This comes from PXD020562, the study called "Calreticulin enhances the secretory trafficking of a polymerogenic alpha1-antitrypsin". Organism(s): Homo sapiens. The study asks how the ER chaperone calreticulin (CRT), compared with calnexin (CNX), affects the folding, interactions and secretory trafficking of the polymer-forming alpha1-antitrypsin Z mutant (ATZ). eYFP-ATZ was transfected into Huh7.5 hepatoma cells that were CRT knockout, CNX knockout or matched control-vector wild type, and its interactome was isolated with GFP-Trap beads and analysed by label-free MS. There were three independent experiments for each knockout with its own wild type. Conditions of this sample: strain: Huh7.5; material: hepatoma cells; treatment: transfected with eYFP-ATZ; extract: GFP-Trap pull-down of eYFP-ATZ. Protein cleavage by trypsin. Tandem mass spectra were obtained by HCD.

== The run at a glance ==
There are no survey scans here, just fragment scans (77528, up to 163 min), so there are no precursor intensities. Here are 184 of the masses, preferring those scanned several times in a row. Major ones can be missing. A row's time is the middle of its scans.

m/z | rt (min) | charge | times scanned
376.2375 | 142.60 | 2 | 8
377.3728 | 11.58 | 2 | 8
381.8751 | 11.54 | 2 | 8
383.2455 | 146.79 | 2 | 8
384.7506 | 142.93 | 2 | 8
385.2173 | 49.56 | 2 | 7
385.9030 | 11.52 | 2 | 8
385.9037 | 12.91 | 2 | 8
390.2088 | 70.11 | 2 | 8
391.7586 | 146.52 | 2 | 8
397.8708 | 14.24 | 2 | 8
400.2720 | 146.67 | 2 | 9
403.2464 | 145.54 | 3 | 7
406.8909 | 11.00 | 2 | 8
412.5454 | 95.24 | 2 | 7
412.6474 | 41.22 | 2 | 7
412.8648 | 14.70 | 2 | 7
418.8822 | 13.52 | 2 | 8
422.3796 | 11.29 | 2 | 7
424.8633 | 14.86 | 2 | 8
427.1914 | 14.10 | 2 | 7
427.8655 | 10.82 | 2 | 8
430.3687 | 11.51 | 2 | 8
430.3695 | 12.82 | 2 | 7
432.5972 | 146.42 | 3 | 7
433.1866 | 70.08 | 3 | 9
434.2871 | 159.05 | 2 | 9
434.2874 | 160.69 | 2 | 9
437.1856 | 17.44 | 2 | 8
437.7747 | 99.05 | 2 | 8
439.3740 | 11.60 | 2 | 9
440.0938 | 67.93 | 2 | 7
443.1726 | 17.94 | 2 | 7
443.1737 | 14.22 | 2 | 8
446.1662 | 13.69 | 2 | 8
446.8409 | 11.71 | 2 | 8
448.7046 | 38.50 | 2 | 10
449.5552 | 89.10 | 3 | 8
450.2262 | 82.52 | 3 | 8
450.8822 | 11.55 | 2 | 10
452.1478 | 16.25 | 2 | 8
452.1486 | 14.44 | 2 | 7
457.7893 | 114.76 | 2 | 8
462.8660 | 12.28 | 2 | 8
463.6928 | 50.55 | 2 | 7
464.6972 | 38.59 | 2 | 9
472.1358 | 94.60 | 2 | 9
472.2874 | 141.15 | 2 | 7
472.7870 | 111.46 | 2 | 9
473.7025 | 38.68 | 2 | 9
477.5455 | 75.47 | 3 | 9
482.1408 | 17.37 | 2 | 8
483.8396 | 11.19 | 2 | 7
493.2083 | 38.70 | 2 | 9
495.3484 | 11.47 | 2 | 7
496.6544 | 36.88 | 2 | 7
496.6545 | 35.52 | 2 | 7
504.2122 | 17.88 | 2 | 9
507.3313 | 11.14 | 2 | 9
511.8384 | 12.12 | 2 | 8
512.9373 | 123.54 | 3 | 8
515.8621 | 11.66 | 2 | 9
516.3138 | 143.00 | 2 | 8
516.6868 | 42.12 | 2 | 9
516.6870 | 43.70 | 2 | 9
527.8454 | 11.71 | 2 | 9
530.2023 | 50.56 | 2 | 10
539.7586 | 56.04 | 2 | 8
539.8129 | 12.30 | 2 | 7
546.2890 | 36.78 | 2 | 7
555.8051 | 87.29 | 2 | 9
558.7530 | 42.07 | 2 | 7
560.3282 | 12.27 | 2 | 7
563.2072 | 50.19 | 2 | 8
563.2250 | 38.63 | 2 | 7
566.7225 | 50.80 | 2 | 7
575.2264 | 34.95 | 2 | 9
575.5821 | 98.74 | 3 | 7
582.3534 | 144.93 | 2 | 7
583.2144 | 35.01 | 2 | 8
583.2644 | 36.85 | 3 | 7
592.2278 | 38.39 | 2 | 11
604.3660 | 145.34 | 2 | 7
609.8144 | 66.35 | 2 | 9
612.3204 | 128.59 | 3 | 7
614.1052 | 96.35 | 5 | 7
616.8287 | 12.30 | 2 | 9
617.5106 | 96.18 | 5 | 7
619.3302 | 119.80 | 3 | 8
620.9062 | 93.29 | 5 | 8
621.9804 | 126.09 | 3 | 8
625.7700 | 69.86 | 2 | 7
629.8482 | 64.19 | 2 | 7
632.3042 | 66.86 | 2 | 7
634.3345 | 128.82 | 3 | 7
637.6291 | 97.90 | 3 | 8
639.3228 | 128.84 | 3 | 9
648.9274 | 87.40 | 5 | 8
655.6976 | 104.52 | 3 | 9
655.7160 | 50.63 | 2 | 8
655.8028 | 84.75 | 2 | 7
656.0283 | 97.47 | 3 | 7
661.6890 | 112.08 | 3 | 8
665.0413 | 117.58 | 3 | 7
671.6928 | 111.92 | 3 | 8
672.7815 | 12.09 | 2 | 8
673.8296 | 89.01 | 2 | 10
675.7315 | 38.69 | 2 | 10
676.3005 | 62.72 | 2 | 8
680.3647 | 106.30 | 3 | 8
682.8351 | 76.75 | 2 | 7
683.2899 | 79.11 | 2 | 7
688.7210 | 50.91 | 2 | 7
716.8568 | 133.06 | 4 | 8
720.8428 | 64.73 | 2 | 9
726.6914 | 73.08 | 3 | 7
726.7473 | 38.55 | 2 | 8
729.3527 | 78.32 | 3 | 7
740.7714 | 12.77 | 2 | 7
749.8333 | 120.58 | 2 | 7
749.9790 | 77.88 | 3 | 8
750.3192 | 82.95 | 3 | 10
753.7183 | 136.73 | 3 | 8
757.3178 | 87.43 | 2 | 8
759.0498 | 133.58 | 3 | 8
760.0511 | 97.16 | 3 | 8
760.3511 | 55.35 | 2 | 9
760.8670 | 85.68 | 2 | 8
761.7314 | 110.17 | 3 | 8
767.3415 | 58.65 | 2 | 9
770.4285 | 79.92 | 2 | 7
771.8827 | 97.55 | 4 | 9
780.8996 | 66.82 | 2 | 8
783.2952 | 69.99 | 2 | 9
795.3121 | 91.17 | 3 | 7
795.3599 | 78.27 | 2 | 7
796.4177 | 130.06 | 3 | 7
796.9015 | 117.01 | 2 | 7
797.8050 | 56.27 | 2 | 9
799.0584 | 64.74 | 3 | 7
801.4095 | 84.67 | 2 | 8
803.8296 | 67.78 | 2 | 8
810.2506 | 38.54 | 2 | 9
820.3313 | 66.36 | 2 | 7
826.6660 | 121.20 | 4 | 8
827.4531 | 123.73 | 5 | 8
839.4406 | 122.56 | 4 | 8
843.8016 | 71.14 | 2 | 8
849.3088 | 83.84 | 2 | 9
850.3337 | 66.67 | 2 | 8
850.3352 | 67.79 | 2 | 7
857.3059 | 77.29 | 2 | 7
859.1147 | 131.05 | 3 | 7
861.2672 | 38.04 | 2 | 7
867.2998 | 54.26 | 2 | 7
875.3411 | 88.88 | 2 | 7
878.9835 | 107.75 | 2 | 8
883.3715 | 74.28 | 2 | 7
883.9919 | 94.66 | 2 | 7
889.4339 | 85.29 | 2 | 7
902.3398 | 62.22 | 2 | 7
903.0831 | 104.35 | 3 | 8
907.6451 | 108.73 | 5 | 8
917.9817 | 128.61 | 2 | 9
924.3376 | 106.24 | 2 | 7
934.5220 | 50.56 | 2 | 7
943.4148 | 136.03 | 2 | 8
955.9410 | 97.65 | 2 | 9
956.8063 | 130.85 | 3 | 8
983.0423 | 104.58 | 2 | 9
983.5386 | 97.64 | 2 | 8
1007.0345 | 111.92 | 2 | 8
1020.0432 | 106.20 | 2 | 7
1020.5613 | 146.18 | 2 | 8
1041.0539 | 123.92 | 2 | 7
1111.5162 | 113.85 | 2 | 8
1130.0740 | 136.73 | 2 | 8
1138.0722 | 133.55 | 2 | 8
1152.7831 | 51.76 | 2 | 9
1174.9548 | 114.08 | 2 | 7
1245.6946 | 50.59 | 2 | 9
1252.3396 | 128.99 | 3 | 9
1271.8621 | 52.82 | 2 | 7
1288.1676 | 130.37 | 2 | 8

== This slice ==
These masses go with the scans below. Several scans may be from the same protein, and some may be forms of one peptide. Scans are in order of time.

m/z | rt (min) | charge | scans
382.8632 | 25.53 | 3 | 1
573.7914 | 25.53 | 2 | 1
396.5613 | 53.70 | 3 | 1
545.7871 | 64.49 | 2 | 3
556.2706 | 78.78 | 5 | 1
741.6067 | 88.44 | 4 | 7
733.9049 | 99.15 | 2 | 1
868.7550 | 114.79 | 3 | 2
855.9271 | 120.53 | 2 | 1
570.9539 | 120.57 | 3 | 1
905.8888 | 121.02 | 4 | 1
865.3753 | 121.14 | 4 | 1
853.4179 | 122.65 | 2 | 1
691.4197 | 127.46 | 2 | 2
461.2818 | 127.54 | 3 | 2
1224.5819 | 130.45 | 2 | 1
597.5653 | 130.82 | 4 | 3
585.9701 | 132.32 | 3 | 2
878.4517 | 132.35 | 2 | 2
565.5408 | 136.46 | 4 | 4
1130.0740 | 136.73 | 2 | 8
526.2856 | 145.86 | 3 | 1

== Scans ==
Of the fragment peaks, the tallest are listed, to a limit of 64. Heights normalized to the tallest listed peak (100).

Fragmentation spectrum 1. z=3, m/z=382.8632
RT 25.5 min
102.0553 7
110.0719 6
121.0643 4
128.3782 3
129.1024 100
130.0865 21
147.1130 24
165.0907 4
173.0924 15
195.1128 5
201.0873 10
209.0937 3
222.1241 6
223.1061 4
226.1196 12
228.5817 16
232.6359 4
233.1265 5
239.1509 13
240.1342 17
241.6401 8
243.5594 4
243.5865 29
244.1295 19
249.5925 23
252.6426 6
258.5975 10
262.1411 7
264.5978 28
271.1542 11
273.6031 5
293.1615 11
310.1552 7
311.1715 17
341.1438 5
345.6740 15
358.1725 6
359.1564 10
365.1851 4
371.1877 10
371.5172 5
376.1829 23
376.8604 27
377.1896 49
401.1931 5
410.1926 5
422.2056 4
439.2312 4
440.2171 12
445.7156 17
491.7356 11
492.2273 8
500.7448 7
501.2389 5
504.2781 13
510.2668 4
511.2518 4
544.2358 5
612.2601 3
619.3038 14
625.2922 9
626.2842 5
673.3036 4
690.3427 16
Best candidate: QKAEADKNDK, probability 99%
Source protein: Heat shock protein HSP 90-beta (HSP90AB1, P08238) (or a close relative)
Annotation: y1-H2O (129.1024) | precursor-NH3+++ (377.1896) | precursor-H2O+++ (376.8604) | y1 (147.1130) | y3 (376.1829) | y1-NH3 (130.0865) | y2-H2O (244.1295) | y8++ (445.7156) | b3-NH3 (311.1715) | b2-NH3 (240.1342) | y6 (690.3427) | internal-AE-CO (173.0924) | y6++ (345.6740) | y5 (619.3038) | y4 (504.2781) | b2-H2O (239.1509) | b4-NH3 (440.2171) | b9-H2O++ (491.7356) | internal-AE (201.0873) | y3-NH3 (359.1564) | b6-H2O (625.2922) | b9-NH3++ (492.2273) | Imm-E (102.0553) | y2 (262.1411) | b9++ (500.7448) | y5++ (310.1552) | y4++ (252.6426) | y3-H2O (358.1725) | y7-H2O++ (401.1931) | y7++ (410.1926) | b6-NH3 (626.2842) | b4-H2O (439.2312) | b5-NH3 (511.2518) | b5-H2O (510.2668)

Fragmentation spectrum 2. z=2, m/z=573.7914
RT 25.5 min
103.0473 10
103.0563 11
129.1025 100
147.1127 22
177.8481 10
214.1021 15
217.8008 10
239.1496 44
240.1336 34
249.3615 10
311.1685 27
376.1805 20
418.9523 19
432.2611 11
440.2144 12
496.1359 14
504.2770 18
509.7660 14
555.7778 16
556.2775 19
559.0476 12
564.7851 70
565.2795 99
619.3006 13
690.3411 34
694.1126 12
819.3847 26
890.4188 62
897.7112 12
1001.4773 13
Same neutral mass as scan 1, in a different charge state and at about the same time. Shared peaks include scan 1's y1, y3, y4, y5 and y6.
Best candidate: QKAEADKNDK, probability 99%
Source protein: Heat shock protein HSP 90-beta (HSP90AB1, P08238) (or a close relative)
Annotation: y1-H2O (129.1025) | precursor-NH3++ (565.2795) | precursor-H2O++ (564.7851) | y8 (890.4188) | b2-H2O (239.1496) | y6 (690.3411) | b2-NH3 (240.1336) | b3-NH3 (311.1685) | y7 (819.3847) | y1 (147.1127) | y3 (376.1805) | y4 (504.2770) | y9++ (509.7660) | y5 (619.3006) | y9-NH3 (1001.4773) | b4-NH3 (440.2144)

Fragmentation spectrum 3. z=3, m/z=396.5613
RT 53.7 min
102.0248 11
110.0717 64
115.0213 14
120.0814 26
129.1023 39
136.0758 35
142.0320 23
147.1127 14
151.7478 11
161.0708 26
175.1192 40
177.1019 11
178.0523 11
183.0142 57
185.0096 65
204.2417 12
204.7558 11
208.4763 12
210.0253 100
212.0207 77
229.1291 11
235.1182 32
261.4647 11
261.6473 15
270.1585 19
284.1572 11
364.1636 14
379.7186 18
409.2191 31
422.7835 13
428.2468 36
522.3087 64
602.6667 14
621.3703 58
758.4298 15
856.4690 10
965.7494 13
Best candidate: KGFPHVIYAR, probability 99%
Source protein: Mothers against decapentaplegic homolog 4 (SMAD4, Q13485)
Annotation: Imm-H (110.0717) | y4 (522.3087) | y5 (621.3703) | y1 (175.1192) | y7++ (428.2468) | Imm-Y (136.0758) | y3 (409.2191) | Imm-F (120.0814) | y6++ (379.7186) | y6 (758.4298) | y2-NH3 (229.1291) | b5++ (284.1572)

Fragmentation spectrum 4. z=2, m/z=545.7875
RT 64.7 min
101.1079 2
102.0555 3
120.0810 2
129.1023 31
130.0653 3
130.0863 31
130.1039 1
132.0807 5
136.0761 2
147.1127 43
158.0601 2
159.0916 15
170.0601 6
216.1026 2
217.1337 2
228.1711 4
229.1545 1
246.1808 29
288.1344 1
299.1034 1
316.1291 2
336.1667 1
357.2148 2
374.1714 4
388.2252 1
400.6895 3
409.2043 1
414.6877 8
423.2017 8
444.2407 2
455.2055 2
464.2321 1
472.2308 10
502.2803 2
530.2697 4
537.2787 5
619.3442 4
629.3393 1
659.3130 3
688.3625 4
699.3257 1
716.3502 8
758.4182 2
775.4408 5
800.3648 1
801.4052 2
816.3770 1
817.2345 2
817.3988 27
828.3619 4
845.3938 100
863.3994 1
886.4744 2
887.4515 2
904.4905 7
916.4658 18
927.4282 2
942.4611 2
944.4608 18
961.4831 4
Best candidate: WERPFEVK, probability 99%
Source protein: Alpha-1-antitrypsin (SERPINA1, P01009)
Annotation: b6 (845.3938) | y1 (147.1127) | y1-NH3 (130.0863) | y1-H2O (129.1023) | y2 (246.1808) | a6 (817.3988) | b7 (944.4608) | a7 (916.4658) | Imm-W (159.0916) | b3 (472.2308) | b5 (716.3502) | b6-NH3++ (414.6877) | b6++ (423.2017) | y7 (904.4905) | y6 (775.4408) | precursor-NH3++ (537.2787) | internal-PFE (374.1714) | y2-H2O (228.1711) | y5 (619.3442) | b6-NH3 (828.3619) | internal-ERPF (530.2697) | Imm-E (102.0555) | y3-H2O (357.2148) | b2 (316.1291) | b3-NH3 (455.2055) | Imm-F (120.0810) | y6-NH3 (758.4182) | Imm-K (101.1079) | y7-H2O (886.4744) | b7-NH3 (927.4282) | y2-NH3 (229.1545) | b5-NH3 (699.3257) | y1-H2O isotope (130.1039) | y6++ (388.2252) | a2 (288.1344)

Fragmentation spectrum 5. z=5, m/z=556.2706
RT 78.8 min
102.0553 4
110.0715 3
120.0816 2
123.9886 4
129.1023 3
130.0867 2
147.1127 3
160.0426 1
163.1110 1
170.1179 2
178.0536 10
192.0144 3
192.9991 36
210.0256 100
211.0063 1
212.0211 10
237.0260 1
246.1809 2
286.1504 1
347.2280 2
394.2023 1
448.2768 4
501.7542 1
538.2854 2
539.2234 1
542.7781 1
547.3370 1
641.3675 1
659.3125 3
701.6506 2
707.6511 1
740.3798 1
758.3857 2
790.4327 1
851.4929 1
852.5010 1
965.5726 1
Best candidate: ERPFEVKDTEEEDFHVDQVTTVK, probability 90%
Source protein: Alpha-1-antitrypsin (SERPINA1, P01009)
Annotation: y4 (448.2768) | a1 (102.0553) | y1-H2O (129.1023) | Imm-H (110.0715) | y1 (147.1127) | b5 (659.3125) | y3 (347.2280) | y1-NH3 (130.0867) | b17+++ (701.6506) | Imm-F (120.0816) | y2 (246.1809) | b6 (758.3857) | y5 (547.3370) | b2 (286.1504) | b6-H2O (740.3798) | y7 (790.4327) | b9-H2O++ (542.7781)

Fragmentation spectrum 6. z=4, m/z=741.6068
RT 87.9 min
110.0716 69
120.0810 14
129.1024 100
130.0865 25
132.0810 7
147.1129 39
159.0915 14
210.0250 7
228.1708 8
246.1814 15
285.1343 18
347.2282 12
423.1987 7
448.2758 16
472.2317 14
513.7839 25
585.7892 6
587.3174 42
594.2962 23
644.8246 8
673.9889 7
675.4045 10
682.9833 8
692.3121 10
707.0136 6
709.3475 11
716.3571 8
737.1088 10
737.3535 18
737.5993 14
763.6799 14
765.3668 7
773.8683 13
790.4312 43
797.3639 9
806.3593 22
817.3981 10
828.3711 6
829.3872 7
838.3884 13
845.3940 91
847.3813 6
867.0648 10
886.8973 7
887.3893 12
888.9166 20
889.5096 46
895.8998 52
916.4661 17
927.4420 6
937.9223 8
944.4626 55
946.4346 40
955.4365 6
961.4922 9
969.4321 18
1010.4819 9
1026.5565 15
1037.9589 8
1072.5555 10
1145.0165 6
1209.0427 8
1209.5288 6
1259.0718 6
Relative to scan 5, the neutral mass is about 186.08 Da heavier. Recurring here: scan 5's y1, y2, y3, y4 and y7. Moved by the same mass, divided by the ion's charge: scan 5's b2 to 472.2317 (b3 here), b5 to 845.3940 (b6 here), b6 to 944.4626 (b7 here), b17+++ to 763.6799 (b18+++ here).
Best candidate: WERPFEVKDTEEEDFHVDQVTTVK, probability 99%
Source protein: Alpha-1-antitrypsin (SERPINA1, P01009)
Annotation: y1-H2O (129.1024) | b6 (845.3940) | Imm-H (110.0716) | b7 (944.4626) | b14++ (895.8998) | y8 (889.5096) | y7 (790.4312) | y10++ (587.3174) | y16++ (946.4346) | y1 (147.1129) | y1-NH3 (130.0865) | y9++ (513.7839) | b9++ (594.2962) | b19+++ (806.3593) | y15++ (888.9166) | precursor-NH3++++ (737.3535) | b15++ (969.4321) | internal-FH (285.1343) | a7 (916.4661) | y4 (448.2758) | y9 (1026.5565) | y2 (246.1814) | b3 (472.2317) | Imm-F (120.0810) | Imm-W (159.0915) | precursor-NH3++++ isotope (737.5993) | b18+++ (763.6799) | b12++ (773.8683) | b13++ (838.3884) | y3 (347.2282) | b14-NH3++ (887.3893) | b11++ (709.3475) | a6 (817.3981) | y6 (675.4045) | b8 (1072.5555) | b16+++ (692.3121) | precursor-H2O++++ (737.1088) | y17++ (1010.4819) | b5 (716.3571) | b10++ (644.8246) | y16-NH3++ (937.9223) | b16++ (1037.9589) | y2-H2O (228.1708) | b19++ (1209.0427) | b14-H2O++ (886.8973) | y17+++ (673.9889) | b6++ (423.1987) | y13-NH3++ (765.3668) | b13-H2O++ (829.3872) | y18+++ (707.0136) | b7-NH3 (927.4420) | b6-NH3 (828.3711) | b9-NH3++ (585.7892) | b18++ (1145.0165)

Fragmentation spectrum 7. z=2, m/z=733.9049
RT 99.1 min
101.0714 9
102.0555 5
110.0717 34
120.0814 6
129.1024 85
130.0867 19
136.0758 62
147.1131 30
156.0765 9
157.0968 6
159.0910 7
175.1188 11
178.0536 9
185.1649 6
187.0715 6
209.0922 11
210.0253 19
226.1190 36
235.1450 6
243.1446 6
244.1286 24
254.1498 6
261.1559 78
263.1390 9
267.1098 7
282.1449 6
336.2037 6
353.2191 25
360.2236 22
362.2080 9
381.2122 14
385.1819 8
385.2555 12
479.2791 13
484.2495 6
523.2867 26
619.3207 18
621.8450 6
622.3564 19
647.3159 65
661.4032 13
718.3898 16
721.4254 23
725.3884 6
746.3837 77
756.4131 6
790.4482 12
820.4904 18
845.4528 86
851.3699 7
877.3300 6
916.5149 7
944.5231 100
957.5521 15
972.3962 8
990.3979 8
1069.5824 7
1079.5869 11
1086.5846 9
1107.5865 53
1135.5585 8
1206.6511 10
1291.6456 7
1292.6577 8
Best candidate: [Gln->pyro-Glu]-QIGVEHVVVYVNK, probability 99%
Source protein: Elongation factor Tu, mitochondrial (TUFM, P49411)
Annotation: b9 (944.5231) | b8 (845.4528) | y1-H2O (129.1024) | y2 (261.1559) | b7 (746.3837) | b6 (647.3159) | Imm-Y (136.0758) | b10 (1107.5865) | Imm-H (110.0717) | y1 (147.1131) | y4 (523.2867) | a4 (353.2191) | y2-NH3 (244.1286) | y6 (721.4254) | y3 (360.2236) | y1-NH3 (130.0867) | y5 (622.3564) | a6 (619.3207) | y7 (820.4904) | a7 (718.3898) | y8 (957.5521) | b4 (381.2122) | y8++ (479.2791) | a10 (1079.5869) | b11 (1206.6511) | internal-VY (263.1390) | y9 (1086.5846) | internal-VVY (362.2080) | Imm-Q (101.0714) | internal-EH (267.1098) | y2-H2O (243.1446) | precursor-NH3++ (725.3884) | internal-VY-CO (235.1450) | b3 (282.1449) | a3 (254.1498) | y11++ (621.8450) | internal-HVV (336.2037) | internal-GV (157.0968) | Imm-E (102.0555)

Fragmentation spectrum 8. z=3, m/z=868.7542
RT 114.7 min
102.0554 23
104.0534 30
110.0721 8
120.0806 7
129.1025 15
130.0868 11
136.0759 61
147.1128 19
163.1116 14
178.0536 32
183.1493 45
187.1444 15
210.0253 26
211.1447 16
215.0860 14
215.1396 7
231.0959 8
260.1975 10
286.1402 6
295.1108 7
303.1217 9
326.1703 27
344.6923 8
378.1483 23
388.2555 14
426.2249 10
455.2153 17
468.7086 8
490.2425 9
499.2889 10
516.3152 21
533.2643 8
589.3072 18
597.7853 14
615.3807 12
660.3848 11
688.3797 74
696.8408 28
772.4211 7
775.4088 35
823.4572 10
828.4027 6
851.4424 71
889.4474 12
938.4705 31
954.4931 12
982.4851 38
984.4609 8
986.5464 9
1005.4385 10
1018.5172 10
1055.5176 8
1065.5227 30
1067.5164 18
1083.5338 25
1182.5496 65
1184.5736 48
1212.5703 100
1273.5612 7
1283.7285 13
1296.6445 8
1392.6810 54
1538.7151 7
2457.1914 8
Best candidate: RGFEVVYMTEPIDEYC[Carbamidomethyl]VQQLK, probability 99%
Source protein: Heat shock protein HSP 90-beta (HSP90AB1, P08238)
Annotation: b10 (1212.5703) | b6 (688.3797) | b7 (851.4424) | y9 (1182.5496) | Imm-Y (136.0759) | y11 (1392.6810) | a10 (1184.5736) | internal-PI-CO (183.1493) | b8 (982.4851) | y6 (775.4088) | y7 (938.4705) | Imm-M (104.0534) | b9-H2O (1065.5227) | y11++ (696.8408) | internal-PID (326.1703) | b9 (1083.5338) | Imm-E (102.0554) | y4 (516.3152) | y1 (147.1128) | b5 (589.3072) | y8 (1067.5164) | internal-EPID (455.2153) | internal-PI (211.1447) | y1-H2O (129.1025) | y3 (388.2555) | b10-H2O++ (597.7853) | y5 (615.3807) | a8 (954.4931) | y1-NH3 (130.0868) | a6 (660.3848) | y2 (260.1975) | y4-NH3 (499.2889) | b7++ (426.2249) | b4 (490.2425) | b9-H2O++ (533.2643) | internal-TE (231.0959) | b6++ (344.6923) | internal-YM (295.1108) | Imm-F (120.0806)

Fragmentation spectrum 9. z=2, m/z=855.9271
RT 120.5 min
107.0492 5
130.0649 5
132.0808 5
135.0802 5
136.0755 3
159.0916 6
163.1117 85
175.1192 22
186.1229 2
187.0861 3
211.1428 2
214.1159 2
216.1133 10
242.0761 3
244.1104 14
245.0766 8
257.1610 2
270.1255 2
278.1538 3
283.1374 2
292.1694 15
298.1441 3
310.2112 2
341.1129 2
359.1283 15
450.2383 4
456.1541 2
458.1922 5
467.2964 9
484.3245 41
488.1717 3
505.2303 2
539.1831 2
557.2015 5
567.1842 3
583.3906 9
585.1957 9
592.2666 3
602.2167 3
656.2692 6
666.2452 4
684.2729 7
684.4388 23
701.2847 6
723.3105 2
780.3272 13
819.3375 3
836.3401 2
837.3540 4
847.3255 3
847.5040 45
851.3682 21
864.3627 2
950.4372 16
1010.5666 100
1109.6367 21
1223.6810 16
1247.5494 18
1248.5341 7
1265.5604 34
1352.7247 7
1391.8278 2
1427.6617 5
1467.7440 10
Best candidate: GWDENVYYTVPLVR, probability 99%
Source protein: Protein NipSnap homolog 1 (NIPSNAP1, Q9BPW8)
Annotation: y8 (1010.5666) | y7 (847.5040) | y4 (484.3245) | y6 (684.4388) | y1 (175.1192) | y9 (1109.6367) | y10 (1223.6810) | b3 (359.1283) | b2 (244.1104) | y12 (1467.7440) | a2 (216.1133) | b5-NH3 (585.1957) | y5 (583.3906) | y4-NH3 (467.2964) | internal-DE (245.0766) | b6-NH3 (684.2729) | y11 (1352.7247) | b6 (701.2847) | Imm-W (159.0916) | b7-NH3 (847.3255) | Imm-Y (136.0755) | b5 (602.2167) | b4 (488.1717) | b7 (864.3627) | internal-PL (211.1428) | internal-VPL (310.2112) | y2-NH3 (257.1610)

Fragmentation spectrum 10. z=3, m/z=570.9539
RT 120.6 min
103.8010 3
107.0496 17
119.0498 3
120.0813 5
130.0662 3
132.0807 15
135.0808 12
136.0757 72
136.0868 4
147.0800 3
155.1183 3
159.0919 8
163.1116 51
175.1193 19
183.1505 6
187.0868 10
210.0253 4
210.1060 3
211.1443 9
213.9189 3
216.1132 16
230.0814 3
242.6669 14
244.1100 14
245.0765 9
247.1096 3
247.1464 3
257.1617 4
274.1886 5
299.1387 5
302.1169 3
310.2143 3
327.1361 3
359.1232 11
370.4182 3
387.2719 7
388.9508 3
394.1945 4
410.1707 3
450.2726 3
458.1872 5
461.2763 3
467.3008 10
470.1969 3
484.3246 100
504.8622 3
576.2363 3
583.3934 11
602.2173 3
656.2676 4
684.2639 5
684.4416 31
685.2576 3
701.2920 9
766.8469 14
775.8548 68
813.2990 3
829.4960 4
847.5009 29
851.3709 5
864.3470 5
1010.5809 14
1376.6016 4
The same neutral mass as scan 9, at another charge and at about the same time. The peaks in common include that scan's b6, b7, y1, y4, y5, y6, y7 and y8.
Best candidate: GWDENVYYTVPLVR, probability 99%
Source protein: Protein NipSnap homolog 1 (NIPSNAP1, Q9BPW8)
Annotation: y4 (484.3246) | Imm-Y (136.0757) | y6 (684.4416) | y7 (847.5009) | y1 (175.1193) | a2 (216.1132) | y8 (1010.5809) | b2 (244.1100) | y4++ (242.6669) | y5 (583.3934) | internal-DEN (359.1232) | y4-NH3 (467.3008) | internal-DE (245.0765) | internal-PL (211.1443) | b6 (701.2920) | Imm-W (159.0919) | y3 (387.2719) | internal-PL-CO (183.1505) | b6-NH3 (684.2639) | internal-DENV (458.1872) | y2 (274.1886) | b7 (864.3470) | internal-YY-CO (299.1387) | y7-H2O (829.4960) | y2-NH3 (257.1617) | b5 (602.2173) | internal-VPL (310.2143) | internal-YY (327.1361)

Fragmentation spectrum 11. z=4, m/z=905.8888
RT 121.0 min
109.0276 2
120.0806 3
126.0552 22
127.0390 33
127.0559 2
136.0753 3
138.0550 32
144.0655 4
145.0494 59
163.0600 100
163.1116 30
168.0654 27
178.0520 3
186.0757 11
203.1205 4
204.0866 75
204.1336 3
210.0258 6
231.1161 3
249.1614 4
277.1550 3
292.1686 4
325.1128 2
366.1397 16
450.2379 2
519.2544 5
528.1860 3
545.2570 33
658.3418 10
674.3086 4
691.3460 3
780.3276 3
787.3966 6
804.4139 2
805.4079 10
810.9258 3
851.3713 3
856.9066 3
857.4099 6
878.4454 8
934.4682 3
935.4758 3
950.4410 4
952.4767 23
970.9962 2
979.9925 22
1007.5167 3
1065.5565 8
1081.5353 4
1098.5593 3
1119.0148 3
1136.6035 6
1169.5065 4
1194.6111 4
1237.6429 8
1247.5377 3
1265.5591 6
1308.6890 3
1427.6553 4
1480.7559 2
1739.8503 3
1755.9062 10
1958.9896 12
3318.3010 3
Best candidate: YLGN[Glycan:HexNAc2Hex9]ATAIFFLPDEGK, probability 90%
Source protein: Alpha-1-antitrypsin (SERPINA1, P01009)
Annotation: oxonium HexNAc (204.0866) | y5 (545.2570) | oxonium HexNAc fragment (138.0550) | oxonium HexNAc-2H2O (168.0654) | y8 (952.4767) | Y1++ (979.9925) | oxonium HexHexNAc (366.1397) | Y1 (1958.9896) | oxonium HexNAc-H2O (186.0757) | y6 (658.3418) | y7 (805.4079) | Y0 (1755.9062) | Y0++ (878.4454) | y9 (1065.5565) | y11 (1237.6429) | b8-NH3 (787.3966) | y10 (1136.6035) | b5 (519.2544) | b7-NH3 (674.3086) | a2 (249.1614) | b11-NH3 (1194.6111) | oxonium HexNAc fragment (144.0655) | b10-NH3 (1081.5353) | b12 (1308.6890) | oxonium Hex2HexNAc (528.1860) | b10 (1098.5593) | Imm-Y (136.0753) | y2 (204.1336) | Imm-F (120.0806) | b7 (691.3460) | b2 (277.1550) | b9-NH3 isotope (935.4758) | b9-NH3 (934.4682) | b8 (804.4139)

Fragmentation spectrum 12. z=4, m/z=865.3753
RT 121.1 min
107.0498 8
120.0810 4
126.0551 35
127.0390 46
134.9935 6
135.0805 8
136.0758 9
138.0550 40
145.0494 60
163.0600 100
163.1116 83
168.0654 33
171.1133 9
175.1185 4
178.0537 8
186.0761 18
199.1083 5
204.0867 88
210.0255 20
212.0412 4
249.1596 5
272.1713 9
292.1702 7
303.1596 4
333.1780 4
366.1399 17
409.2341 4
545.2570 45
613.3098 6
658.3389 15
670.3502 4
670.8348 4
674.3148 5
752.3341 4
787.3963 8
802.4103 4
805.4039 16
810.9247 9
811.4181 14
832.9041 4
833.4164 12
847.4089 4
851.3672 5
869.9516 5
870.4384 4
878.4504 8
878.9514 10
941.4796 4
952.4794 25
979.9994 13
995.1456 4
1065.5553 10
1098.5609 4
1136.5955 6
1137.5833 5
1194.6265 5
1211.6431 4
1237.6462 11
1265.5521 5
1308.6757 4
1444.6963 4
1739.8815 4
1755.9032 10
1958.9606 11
Best candidate: YLGN[Glycan:HexNAc2Hex8]ATAIFFLPDEGK, probability 90%
Source protein: Alpha-1-antitrypsin (SERPINA1, P01009)
Annotation: oxonium HexNAc (204.0867) | y5 (545.2570) | oxonium HexNAc fragment (138.0550) | oxonium HexNAc-2H2O (168.0654) | y8 (952.4794) | oxonium HexNAc-H2O (186.0761) | oxonium HexHexNAc (366.1399) | y7 (805.4039) | y6 (658.3389) | Y1++ (979.9994) | y11 (1237.6462) | Y1 (1958.9606) | Y0 (1755.9032) | Y0++ isotope (878.9514) | y9 (1065.5553) | internal-LG (171.1133) | Imm-Y (136.0758) | Y0++ (878.4504) | b8-NH3 (787.3963) | y10 (1136.5955) | b7-NH3 (674.3148) | b11-NH3 (1194.6265) | a2 (249.1596) | b10 (1098.5609) | y3 (333.1780) | b12 (1308.6757) | b11 (1211.6431) | Imm-F (120.0810)

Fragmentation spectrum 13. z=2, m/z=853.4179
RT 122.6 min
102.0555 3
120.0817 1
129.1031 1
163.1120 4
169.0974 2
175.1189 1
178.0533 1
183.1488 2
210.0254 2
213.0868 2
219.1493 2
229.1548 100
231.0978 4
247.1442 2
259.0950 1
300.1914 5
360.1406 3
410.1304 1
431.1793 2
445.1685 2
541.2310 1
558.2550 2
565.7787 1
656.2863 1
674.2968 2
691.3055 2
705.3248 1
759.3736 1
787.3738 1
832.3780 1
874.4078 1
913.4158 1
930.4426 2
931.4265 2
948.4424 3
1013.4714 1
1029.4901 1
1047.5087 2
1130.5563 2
Best candidate: VFSNGADLSGVTEEAPL, probability 90%
Source protein: Alpha-1-antitrypsin (SERPINA1, P01009)
Annotation: y2 (229.1548) | y3 (300.1914) | internal-TE (231.0978) | Imm-E (102.0555) | b10 (948.4424) | internal-TEE (360.1406) | b2 (247.1442) | internal-AP (169.0974) | internal-TEEA (431.1793) | b7 (691.3055) | a2 (219.1493) | b11 (1047.5087) | y11 (1130.5563) | internal-TE-H2O (213.0868) | Imm-F (120.0817) | internal-EE (259.0950)

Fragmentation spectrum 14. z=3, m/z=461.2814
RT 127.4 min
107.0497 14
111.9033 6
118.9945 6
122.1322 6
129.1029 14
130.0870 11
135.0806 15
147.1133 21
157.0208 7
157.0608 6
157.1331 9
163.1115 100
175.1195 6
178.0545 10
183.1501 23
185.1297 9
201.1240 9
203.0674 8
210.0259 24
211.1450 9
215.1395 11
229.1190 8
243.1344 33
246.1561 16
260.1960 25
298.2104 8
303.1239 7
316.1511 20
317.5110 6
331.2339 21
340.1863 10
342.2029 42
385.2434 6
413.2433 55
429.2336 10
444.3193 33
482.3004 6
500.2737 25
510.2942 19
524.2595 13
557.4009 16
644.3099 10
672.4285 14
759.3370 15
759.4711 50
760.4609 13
Best candidate: LEVAPISDIIAIK, probability 99%
Source protein: Electron transfer flavoprotein subunit alpha, mitochondrial (ETFA, P13804)
Annotation: b4 (413.2433) | y7 (759.4711) | b3 (342.2029) | y4 (444.3193) | b2 (243.1344) | y2 (260.1960) | internal-PI-CO (183.1501) | y3 (331.2339) | y1 (147.1133) | internal-ISD (316.1511) | b5 (510.2942) | y5 (557.4009) | y6 (672.4285) | y1-H2O (129.1029) | y1-NH3 (130.0870) | a2 (215.1395) | internal-ISDI (429.2336) | internal-PI (211.1450) | internal-IA-CO (157.1331) | internal-IA (185.1297) | internal-IS (201.1240) | internal-IIA (298.2104) | internal-EV (229.1190) | internal-SD (203.0674) | a5 (482.3004) | a4 (385.2434)

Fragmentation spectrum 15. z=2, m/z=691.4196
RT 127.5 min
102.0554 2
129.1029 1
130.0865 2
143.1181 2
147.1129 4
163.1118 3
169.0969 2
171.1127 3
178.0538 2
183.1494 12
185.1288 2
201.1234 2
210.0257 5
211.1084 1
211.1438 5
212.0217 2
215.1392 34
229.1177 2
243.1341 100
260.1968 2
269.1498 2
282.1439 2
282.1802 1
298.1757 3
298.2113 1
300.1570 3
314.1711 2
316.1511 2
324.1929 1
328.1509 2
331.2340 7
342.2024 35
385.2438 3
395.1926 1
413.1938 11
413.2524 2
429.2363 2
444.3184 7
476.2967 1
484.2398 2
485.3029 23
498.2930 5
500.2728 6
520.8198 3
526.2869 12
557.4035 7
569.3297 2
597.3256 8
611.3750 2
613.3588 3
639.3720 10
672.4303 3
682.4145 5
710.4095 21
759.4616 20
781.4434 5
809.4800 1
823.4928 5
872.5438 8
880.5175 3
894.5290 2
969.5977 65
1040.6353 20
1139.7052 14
Same neutral mass as scan 14, at another charge and at about the same time. Shared peaks include scan 14's b3, y1, y2, y3, y4, y5, y6 and y7.
Best candidate: LEVAPISDIIAIK, probability 99%
Source protein: Electron transfer flavoprotein subunit alpha, mitochondrial (ETFA, P13804)
Annotation: b2 (243.1341) | y9 (969.5977) | b3 (342.2024) | a2 (215.1392) | y9++ (485.3029) | b7 (710.4095) | y7 (759.4616) | y10 (1040.6353) | y11 (1139.7052) | internal-PISDI (526.2869) | internal-PI-CO (183.1494) | internal-PISDII (639.3720) | y8 (872.5438) | y3 (331.2340) | y4 (444.3184) | y5 (557.4035) | internal-PI (211.1438) | precursor-H2O++ (682.4145) | y1 (147.1129) | internal-EVA (300.1570) | y10++ (520.8198) | internal-VA (171.1127) | y6 (672.4303) | internal-PIS (298.1757) | y2 (260.1968) | internal-ISDI (429.2363) | internal-EV (229.1177) | Imm-E (102.0554) | internal-IS (201.1234) | internal-ISD (316.1511) | internal-VA-CO (143.1181) | internal-IA (185.1288) | internal-EVA-H2O (282.1439) | internal-AP (169.0969) | y1-NH3 (130.0865) | b3-H2O (324.1929) | internal-API (282.1802) | y1-H2O (129.1029) | internal-EV-H2O (211.1084) | internal-IIA (298.2113) | y9-H2O++ (476.2967)

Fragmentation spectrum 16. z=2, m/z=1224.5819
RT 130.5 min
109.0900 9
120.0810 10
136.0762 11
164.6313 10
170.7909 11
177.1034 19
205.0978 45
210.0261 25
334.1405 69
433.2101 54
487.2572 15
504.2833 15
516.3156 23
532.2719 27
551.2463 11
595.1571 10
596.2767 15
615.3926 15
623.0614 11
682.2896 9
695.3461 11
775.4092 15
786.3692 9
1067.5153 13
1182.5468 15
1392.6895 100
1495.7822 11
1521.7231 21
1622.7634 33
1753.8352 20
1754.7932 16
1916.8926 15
Compared with scan 8, this peptide measures about 156.09 Da lighter. Shared peaks include that scan's y4, y5, y6, y8, y9 and y11. Shifted by that mass: scan 8's b5 to 433.2101 (b4 here), b7 to 695.3461 (b6 here).
Best candidate: GFEVVYMTEPIDEYC[Carbamidomethyl]VQQLK, probability 99%
Source protein: Heat shock protein HSP 90-beta (HSP90AB1, P08238) (or a close relative)
Annotation: y11 (1392.6895) | b3 (334.1405) | b4 (433.2101) | b2 (205.0978) | y13 (1622.7634) | b5 (532.2719) | y4 (516.3156) | y12 (1521.7231) | y14 (1753.8352) | a2 (177.1034) | y9 (1182.5468) | y6 (775.4092) | y5 (615.3926) | y15 (1916.8926) | a5 (504.2833) | y8 (1067.5153) | Imm-Y (136.0762) | b6 (695.3461) | Imm-F (120.0810)

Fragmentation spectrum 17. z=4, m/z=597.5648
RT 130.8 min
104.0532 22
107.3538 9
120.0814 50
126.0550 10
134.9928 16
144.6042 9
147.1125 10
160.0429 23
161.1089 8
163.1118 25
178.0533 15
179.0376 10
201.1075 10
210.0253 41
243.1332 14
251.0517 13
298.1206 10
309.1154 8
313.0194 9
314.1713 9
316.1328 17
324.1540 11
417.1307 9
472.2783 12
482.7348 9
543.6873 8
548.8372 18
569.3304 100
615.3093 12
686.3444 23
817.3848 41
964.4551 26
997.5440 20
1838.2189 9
Best candidate: KGTEAAGAMFLEAIPMSIPPEVK, probability 90%
Source protein: Alpha-1-antitrypsin (SERPINA1, P01009)
Annotation: y5 (569.3304) | Imm-F (120.0814) | b9 (817.3848) | b10 (964.4551) | b8 (686.3444) | Imm-M (104.0532) | y9 (997.5440) | internal-PMS (316.1328) | internal-LE (243.1332) | b7 (615.3093) | y4 (472.2783) | internal-PPE (324.1540) | internal-PMS-H2O (298.1206) | y1 (147.1125) | b10++ (482.7348) | internal-LEA (314.1713)

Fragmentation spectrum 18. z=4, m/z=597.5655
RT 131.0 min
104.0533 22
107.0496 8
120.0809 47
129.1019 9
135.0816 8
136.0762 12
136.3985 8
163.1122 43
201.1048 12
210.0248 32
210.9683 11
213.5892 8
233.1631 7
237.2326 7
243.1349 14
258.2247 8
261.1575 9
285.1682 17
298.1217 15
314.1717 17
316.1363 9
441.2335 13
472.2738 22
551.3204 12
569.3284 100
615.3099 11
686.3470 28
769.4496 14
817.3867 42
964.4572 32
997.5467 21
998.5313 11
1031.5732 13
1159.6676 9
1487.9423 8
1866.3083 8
Same precursor as scan 17 and at about the same time. Shared peaks include that scan's b7, b8, b9, b10, y4, y5 and y9.
Best candidate: KGTEAAGAMFLEAIPMSIPPEVK, probability 90%
Source protein: Alpha-1-antitrypsin (SERPINA1, P01009)
Annotation: y5 (569.3284) | Imm-F (120.0809) | b9 (817.3867) | b10 (964.4572) | b8 (686.3470) | Imm-M (104.0533) | y4 (472.2738) | y9 (997.5467) | y5++ (285.1682) | internal-LEA (314.1717) | y7 (769.4496) | internal-LE (243.1349) | y5-H2O (551.3204) | b7 (615.3099) | internal-FL (261.1575) | y1-H2O (129.1019) | b3-H2O++ (135.0816) | internal-FL-CO (233.1631)

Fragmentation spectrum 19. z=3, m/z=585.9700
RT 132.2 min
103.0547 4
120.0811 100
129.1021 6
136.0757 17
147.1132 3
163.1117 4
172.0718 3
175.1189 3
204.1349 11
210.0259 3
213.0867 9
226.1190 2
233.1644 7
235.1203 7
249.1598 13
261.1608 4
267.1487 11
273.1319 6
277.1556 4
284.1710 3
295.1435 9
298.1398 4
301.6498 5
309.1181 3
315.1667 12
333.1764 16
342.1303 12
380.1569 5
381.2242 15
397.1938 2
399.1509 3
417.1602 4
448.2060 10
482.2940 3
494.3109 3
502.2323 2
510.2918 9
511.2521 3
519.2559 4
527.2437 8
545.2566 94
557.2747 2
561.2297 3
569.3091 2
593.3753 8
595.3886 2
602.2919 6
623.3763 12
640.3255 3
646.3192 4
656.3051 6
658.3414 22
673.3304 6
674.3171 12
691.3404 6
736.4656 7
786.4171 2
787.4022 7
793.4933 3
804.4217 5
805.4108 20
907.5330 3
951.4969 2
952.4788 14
Best candidate: YLGNATAIFFLPDEGK, probability 99%
Source protein: Alpha-1-antitrypsin (SERPINA1, P01009)
Annotation: Imm-F (120.0811) | y5 (545.2566) | y6 (658.3414) | y7 (805.4108) | Imm-Y (136.0757) | y3 (333.1764) | y8 (952.4788) | a2 (249.1598) | b7-NH3 (674.3171) | internal-PDE (342.1303) | y3-H2O (315.1667) | internal-FF-CO (267.1487) | y2 (204.1349) | y4 (448.2060) | internal-FF (295.1435) | internal-PD (213.0867) | y5-H2O (527.2437) | internal-IF-CO (233.1644) | b8-NH3 (787.4022) | b7 (691.3404) | b7-H2O (673.3304) | y5++ (273.1319) | y1-H2O (129.1021) | b6-H2O (602.2919) | b8 (804.4217) | b5 (519.2559) | b2 (277.1556) | internal-IF (261.1608) | internal-PDEG (399.1509) | internal-GN (172.0718) | y1 (147.1132) | y6-H2O (640.3255) | b8-H2O (786.4171) | b9 (951.4969) | b5-NH3 (502.2323)
Likely interfering peptide: IPAEVLILNSIVLPHK (3+, m/z 586.03): y2 (284.1710) | y3 (381.2242) | y4 (494.3109) | b5 (510.2918) | y5 (593.3753) | b6 (623.3763) | b7 (736.4656) | y7 (793.4933) | y8 (907.5330)

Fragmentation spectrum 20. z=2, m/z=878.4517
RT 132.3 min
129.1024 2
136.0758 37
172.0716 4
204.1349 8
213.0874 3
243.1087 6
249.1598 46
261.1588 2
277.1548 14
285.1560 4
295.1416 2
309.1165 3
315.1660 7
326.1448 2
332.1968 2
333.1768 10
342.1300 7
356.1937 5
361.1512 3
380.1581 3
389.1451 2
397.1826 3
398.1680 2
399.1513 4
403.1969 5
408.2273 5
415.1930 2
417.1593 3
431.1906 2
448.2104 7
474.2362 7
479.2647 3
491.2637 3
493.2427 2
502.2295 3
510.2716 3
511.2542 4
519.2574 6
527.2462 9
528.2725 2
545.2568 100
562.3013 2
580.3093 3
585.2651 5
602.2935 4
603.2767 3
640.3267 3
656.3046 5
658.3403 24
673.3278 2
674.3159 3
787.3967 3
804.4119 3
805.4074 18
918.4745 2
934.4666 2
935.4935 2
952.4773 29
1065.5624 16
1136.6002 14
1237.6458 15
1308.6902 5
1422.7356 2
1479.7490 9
The same neutral mass as scan 19, at another charge and at about the same time. The peaks in common include that scan's b2, b5, y2, y3, y5, y6, y7 and y8.
Best candidate: YLGNATAIFFLPDEGK, probability 99%
Source protein: Alpha-1-antitrypsin (SERPINA1, P01009)
Annotation: y5 (545.2568) | a2 (249.1598) | Imm-Y (136.0758) | y8 (952.4773) | y6 (658.3403) | y7 (805.4074) | y9 (1065.5624) | y11 (1237.6458) | b2 (277.1548) | y10 (1136.6002) | y3 (333.1768) | y14 (1479.7490) | y5-H2O (527.2462) | y2 (204.1349) | internal-PDE (342.1300) | y3-H2O (315.1660) | b5 (519.2574) | internal-GNA (243.1087) | internal-IFF (408.2273) | b12 (1308.6902) | internal-LGNA (356.1937) | internal-LGN (285.1560) | internal-GN (172.0716) | b6-H2O (602.2935) | internal-PDEG (399.1513) | y6-H2O (640.3267) | b5-NH3 (502.2295) | b7-NH3 (674.3159) | b6-NH3 (603.2767) | b8-NH3 (787.3967) | internal-AIFF (479.2647) | a5 (491.2637) | internal-PD (213.0874) | internal-FF (295.1416) | internal-IF (261.1588) | internal-AIF (332.1968) | b4-NH3 (431.1906) | y1-H2O (129.1024) | b7-H2O (673.3278) | y13 (1422.7356) | b9-NH3 (934.4666)

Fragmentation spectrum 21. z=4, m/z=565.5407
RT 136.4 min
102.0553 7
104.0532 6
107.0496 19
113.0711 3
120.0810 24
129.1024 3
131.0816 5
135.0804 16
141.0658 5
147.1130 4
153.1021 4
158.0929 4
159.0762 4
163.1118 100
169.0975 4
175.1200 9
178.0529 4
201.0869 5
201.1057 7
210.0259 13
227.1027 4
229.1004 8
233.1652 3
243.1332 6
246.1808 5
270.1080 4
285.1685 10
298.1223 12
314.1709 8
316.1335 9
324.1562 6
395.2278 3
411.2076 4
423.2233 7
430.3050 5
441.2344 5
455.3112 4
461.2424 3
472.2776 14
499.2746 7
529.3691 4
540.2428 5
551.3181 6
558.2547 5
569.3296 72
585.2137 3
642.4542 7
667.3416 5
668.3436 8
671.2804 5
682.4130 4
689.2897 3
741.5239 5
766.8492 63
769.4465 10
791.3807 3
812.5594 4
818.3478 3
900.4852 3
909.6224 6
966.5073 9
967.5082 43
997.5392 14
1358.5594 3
Against scan 17, the neutral mass is about 128.10 Da lighter. Recurring here: that scan's y1, y4, y5 and y9. Moved by the same mass: that scan's b8 to 558.2547 (b7 here), b9 to 689.2897 (b8 here).
Best candidate: GTEAAGAMFLEAIPMSIPPEVK, probability 99%
Source protein: Alpha-1-antitrypsin (SERPINA1, P01009)
Annotation: y5 (569.3296) | Imm-F (120.0810) | y9 (997.5392) | y4 (472.2776) | internal-PMS-H2O (298.1223) | y5++ (285.1685) | y7 (769.4465) | internal-PMS (316.1335) | internal-LEA (314.1709) | y9++ (499.2746) | Imm-E (102.0553) | internal-PPEV (423.2233) | Imm-M (104.0532) | y5-H2O (551.3181) | internal-PPE (324.1562) | y2 (246.1808) | b2-H2O (141.0658) | a2 (131.0816) | b7-H2O (540.2428) | b7 (558.2547) | b8-H2O (671.2804) | y1 (147.1130) | b2 (159.0762) | b3-H2O (270.1080) | y6 (682.4130) | b8 (689.2897) | b9-H2O (818.3478) | internal-SIPP (395.2278) | y1-H2O (129.1024) | internal-FLEA (461.2424) | y8 (900.4852)

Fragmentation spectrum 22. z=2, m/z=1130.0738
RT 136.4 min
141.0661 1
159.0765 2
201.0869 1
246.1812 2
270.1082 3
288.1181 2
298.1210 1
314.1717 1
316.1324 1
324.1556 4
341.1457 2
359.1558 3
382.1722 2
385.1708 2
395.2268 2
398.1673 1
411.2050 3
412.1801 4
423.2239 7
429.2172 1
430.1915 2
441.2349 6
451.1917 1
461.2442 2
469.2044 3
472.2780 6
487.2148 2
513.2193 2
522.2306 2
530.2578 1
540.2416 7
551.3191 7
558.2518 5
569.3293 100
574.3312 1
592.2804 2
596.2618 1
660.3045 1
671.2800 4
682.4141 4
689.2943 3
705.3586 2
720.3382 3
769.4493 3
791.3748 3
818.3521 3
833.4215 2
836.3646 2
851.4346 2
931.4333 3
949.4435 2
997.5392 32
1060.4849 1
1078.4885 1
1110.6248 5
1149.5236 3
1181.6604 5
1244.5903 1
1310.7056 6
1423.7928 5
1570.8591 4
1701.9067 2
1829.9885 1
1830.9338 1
The same neutral mass as scan 21, at another charge and at about the same time. Shared peaks include scan 21's b7, b8, y2, y4, y5, y6, y7 and y9.
Best candidate: GTEAAGAMFLEAIPMSIPPEVK, probability 99%
Source protein: Alpha-1-antitrypsin (SERPINA1, P01009)
Annotation: y5 (569.3293) | y9 (997.5392) | b7-H2O (540.2416) | y5-H2O (551.3191) | internal-PPEV (423.2239) | y12 (1310.7056) | y4 (472.2780) | y10 (1110.6248) | y11 (1181.6604) | b7 (558.2518) | y13 (1423.7928) | y14 (1570.8591) | internal-PPE (324.1556) | y6 (682.4141) | b8-H2O (671.2800) | b5-H2O (412.1801) | b9-H2O (818.3521) | b8 (689.2943) | b10-H2O (931.4333) | b6-H2O (469.2044) | b4 (359.1558) | y7 (769.4493) | b12 (1149.5236) | b3-H2O (270.1082) | b4-H2O (341.1457) | y2 (246.1812) | y15 (1701.9067) | b3 (288.1181) | b5 (430.1915) | b9 (836.3646) | b2 (159.0765) | b6 (487.2148) | b10 (949.4435) | internal-SIPP (395.2268) | internal-EA (201.0869) | internal-IPMS (429.2172) | b11-H2O (1060.4849) | b13-H2O (1244.5903) | internal-PMS (316.1324) | b2-H2O (141.0661) | internal-PMS-H2O (298.1210) | b11 (1078.4885) | a7 (530.2578) | internal-LEA (314.1717)

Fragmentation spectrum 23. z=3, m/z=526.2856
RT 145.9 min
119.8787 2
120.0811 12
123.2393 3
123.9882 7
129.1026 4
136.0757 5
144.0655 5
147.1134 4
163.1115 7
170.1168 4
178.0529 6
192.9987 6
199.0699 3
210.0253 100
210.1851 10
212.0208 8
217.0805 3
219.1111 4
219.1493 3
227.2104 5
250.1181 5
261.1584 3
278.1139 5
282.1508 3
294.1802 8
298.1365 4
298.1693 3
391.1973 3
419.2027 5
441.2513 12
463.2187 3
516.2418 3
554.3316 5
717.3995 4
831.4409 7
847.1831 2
Best candidate: DTVFALVNYIFFK, probability 99%
Source protein: Alpha-1-antitrypsin (SERPINA1, P01009)
Annotation: Imm-F (120.0811) | y3 (441.2513) | y2 (294.1802) | y6 (831.4409) | Imm-Y (136.0757) | y4 (554.3316) | y1 (147.1134) | y1-H2O (129.1026) | b3-H2O (298.1365) | y5 (717.3995) | b5-H2O (516.2418) | internal-NYI (391.1973) | b2 (217.0805) | b2-H2O (199.0699) | b4 (463.2187)

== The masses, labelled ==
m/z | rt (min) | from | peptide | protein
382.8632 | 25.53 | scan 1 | QKAEADKNDK | HSP90AB1 (or a close relative)
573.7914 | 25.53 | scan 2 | QKAEADKNDK | HSP90AB1 (or a close relative)
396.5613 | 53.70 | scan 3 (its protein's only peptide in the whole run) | KGFPHVIYAR | SMAD4 (rests on one peptide)
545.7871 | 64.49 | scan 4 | WERPFEVK | SERPINA1
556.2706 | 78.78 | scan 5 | ERPFEVKDTEEEDFHVDQVTTVK | SERPINA1
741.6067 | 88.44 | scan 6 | WERPFEVKDTEEEDFHVDQVTTVK | SERPINA1
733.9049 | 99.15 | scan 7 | [Gln->pyro-Glu]-QIGVEHVVVYVNK | TUFM
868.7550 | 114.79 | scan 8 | RGFEVVYMTEPIDEYC[Carbamidomethyl]VQQLK | HSP90AB1
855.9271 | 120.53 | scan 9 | GWDENVYYTVPLVR | NIPSNAP1
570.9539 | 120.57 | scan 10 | GWDENVYYTVPLVR | NIPSNAP1
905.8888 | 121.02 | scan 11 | YLGN[Glycan:HexNAc2Hex9]ATAIFFLPDEGK | SERPINA1
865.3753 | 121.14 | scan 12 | YLGN[Glycan:HexNAc2Hex8]ATAIFFLPDEGK | SERPINA1
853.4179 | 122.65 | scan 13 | VFSNGADLSGVTEEAPL | SERPINA1
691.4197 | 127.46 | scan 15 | LEVAPISDIIAIK | ETFA
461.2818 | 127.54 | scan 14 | LEVAPISDIIAIK | ETFA
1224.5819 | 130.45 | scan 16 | GFEVVYMTEPIDEYC[Carbamidomethyl]VQQLK | HSP90AB1 (or a close relative)
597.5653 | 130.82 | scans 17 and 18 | KGTEAAGAMFLEAIPMSIPPEVK | SERPINA1
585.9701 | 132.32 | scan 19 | YLGNATAIFFLPDEGK | SERPINA1
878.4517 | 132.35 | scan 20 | YLGNATAIFFLPDEGK | SERPINA1
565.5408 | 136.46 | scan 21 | GTEAAGAMFLEAIPMSIPPEVK | SERPINA1
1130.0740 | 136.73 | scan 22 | GTEAAGAMFLEAIPMSIPPEVK | SERPINA1
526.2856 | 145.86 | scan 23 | DTVFALVNYIFFK | SERPINA1

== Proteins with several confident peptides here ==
- Scans 1, 2, 8 and 16: 3 peptides of Heat shock protein HSP 90-beta (HSP90AB1, P08238). These scans cover residues 506-526 and 640-649 of its 724 residues. 2 of the peptides could also come from a close relative.
- Scans 4, 5, 6, 11, 12, 13, 17, 18, 19, 20, 21, 22 and 23: 8 peptides of Alpha-1-antitrypsin (SERPINA1, P01009). These scans cover residues 203-215, 218-241, 268-283, 335-351 and 367-389 of its 418 residues.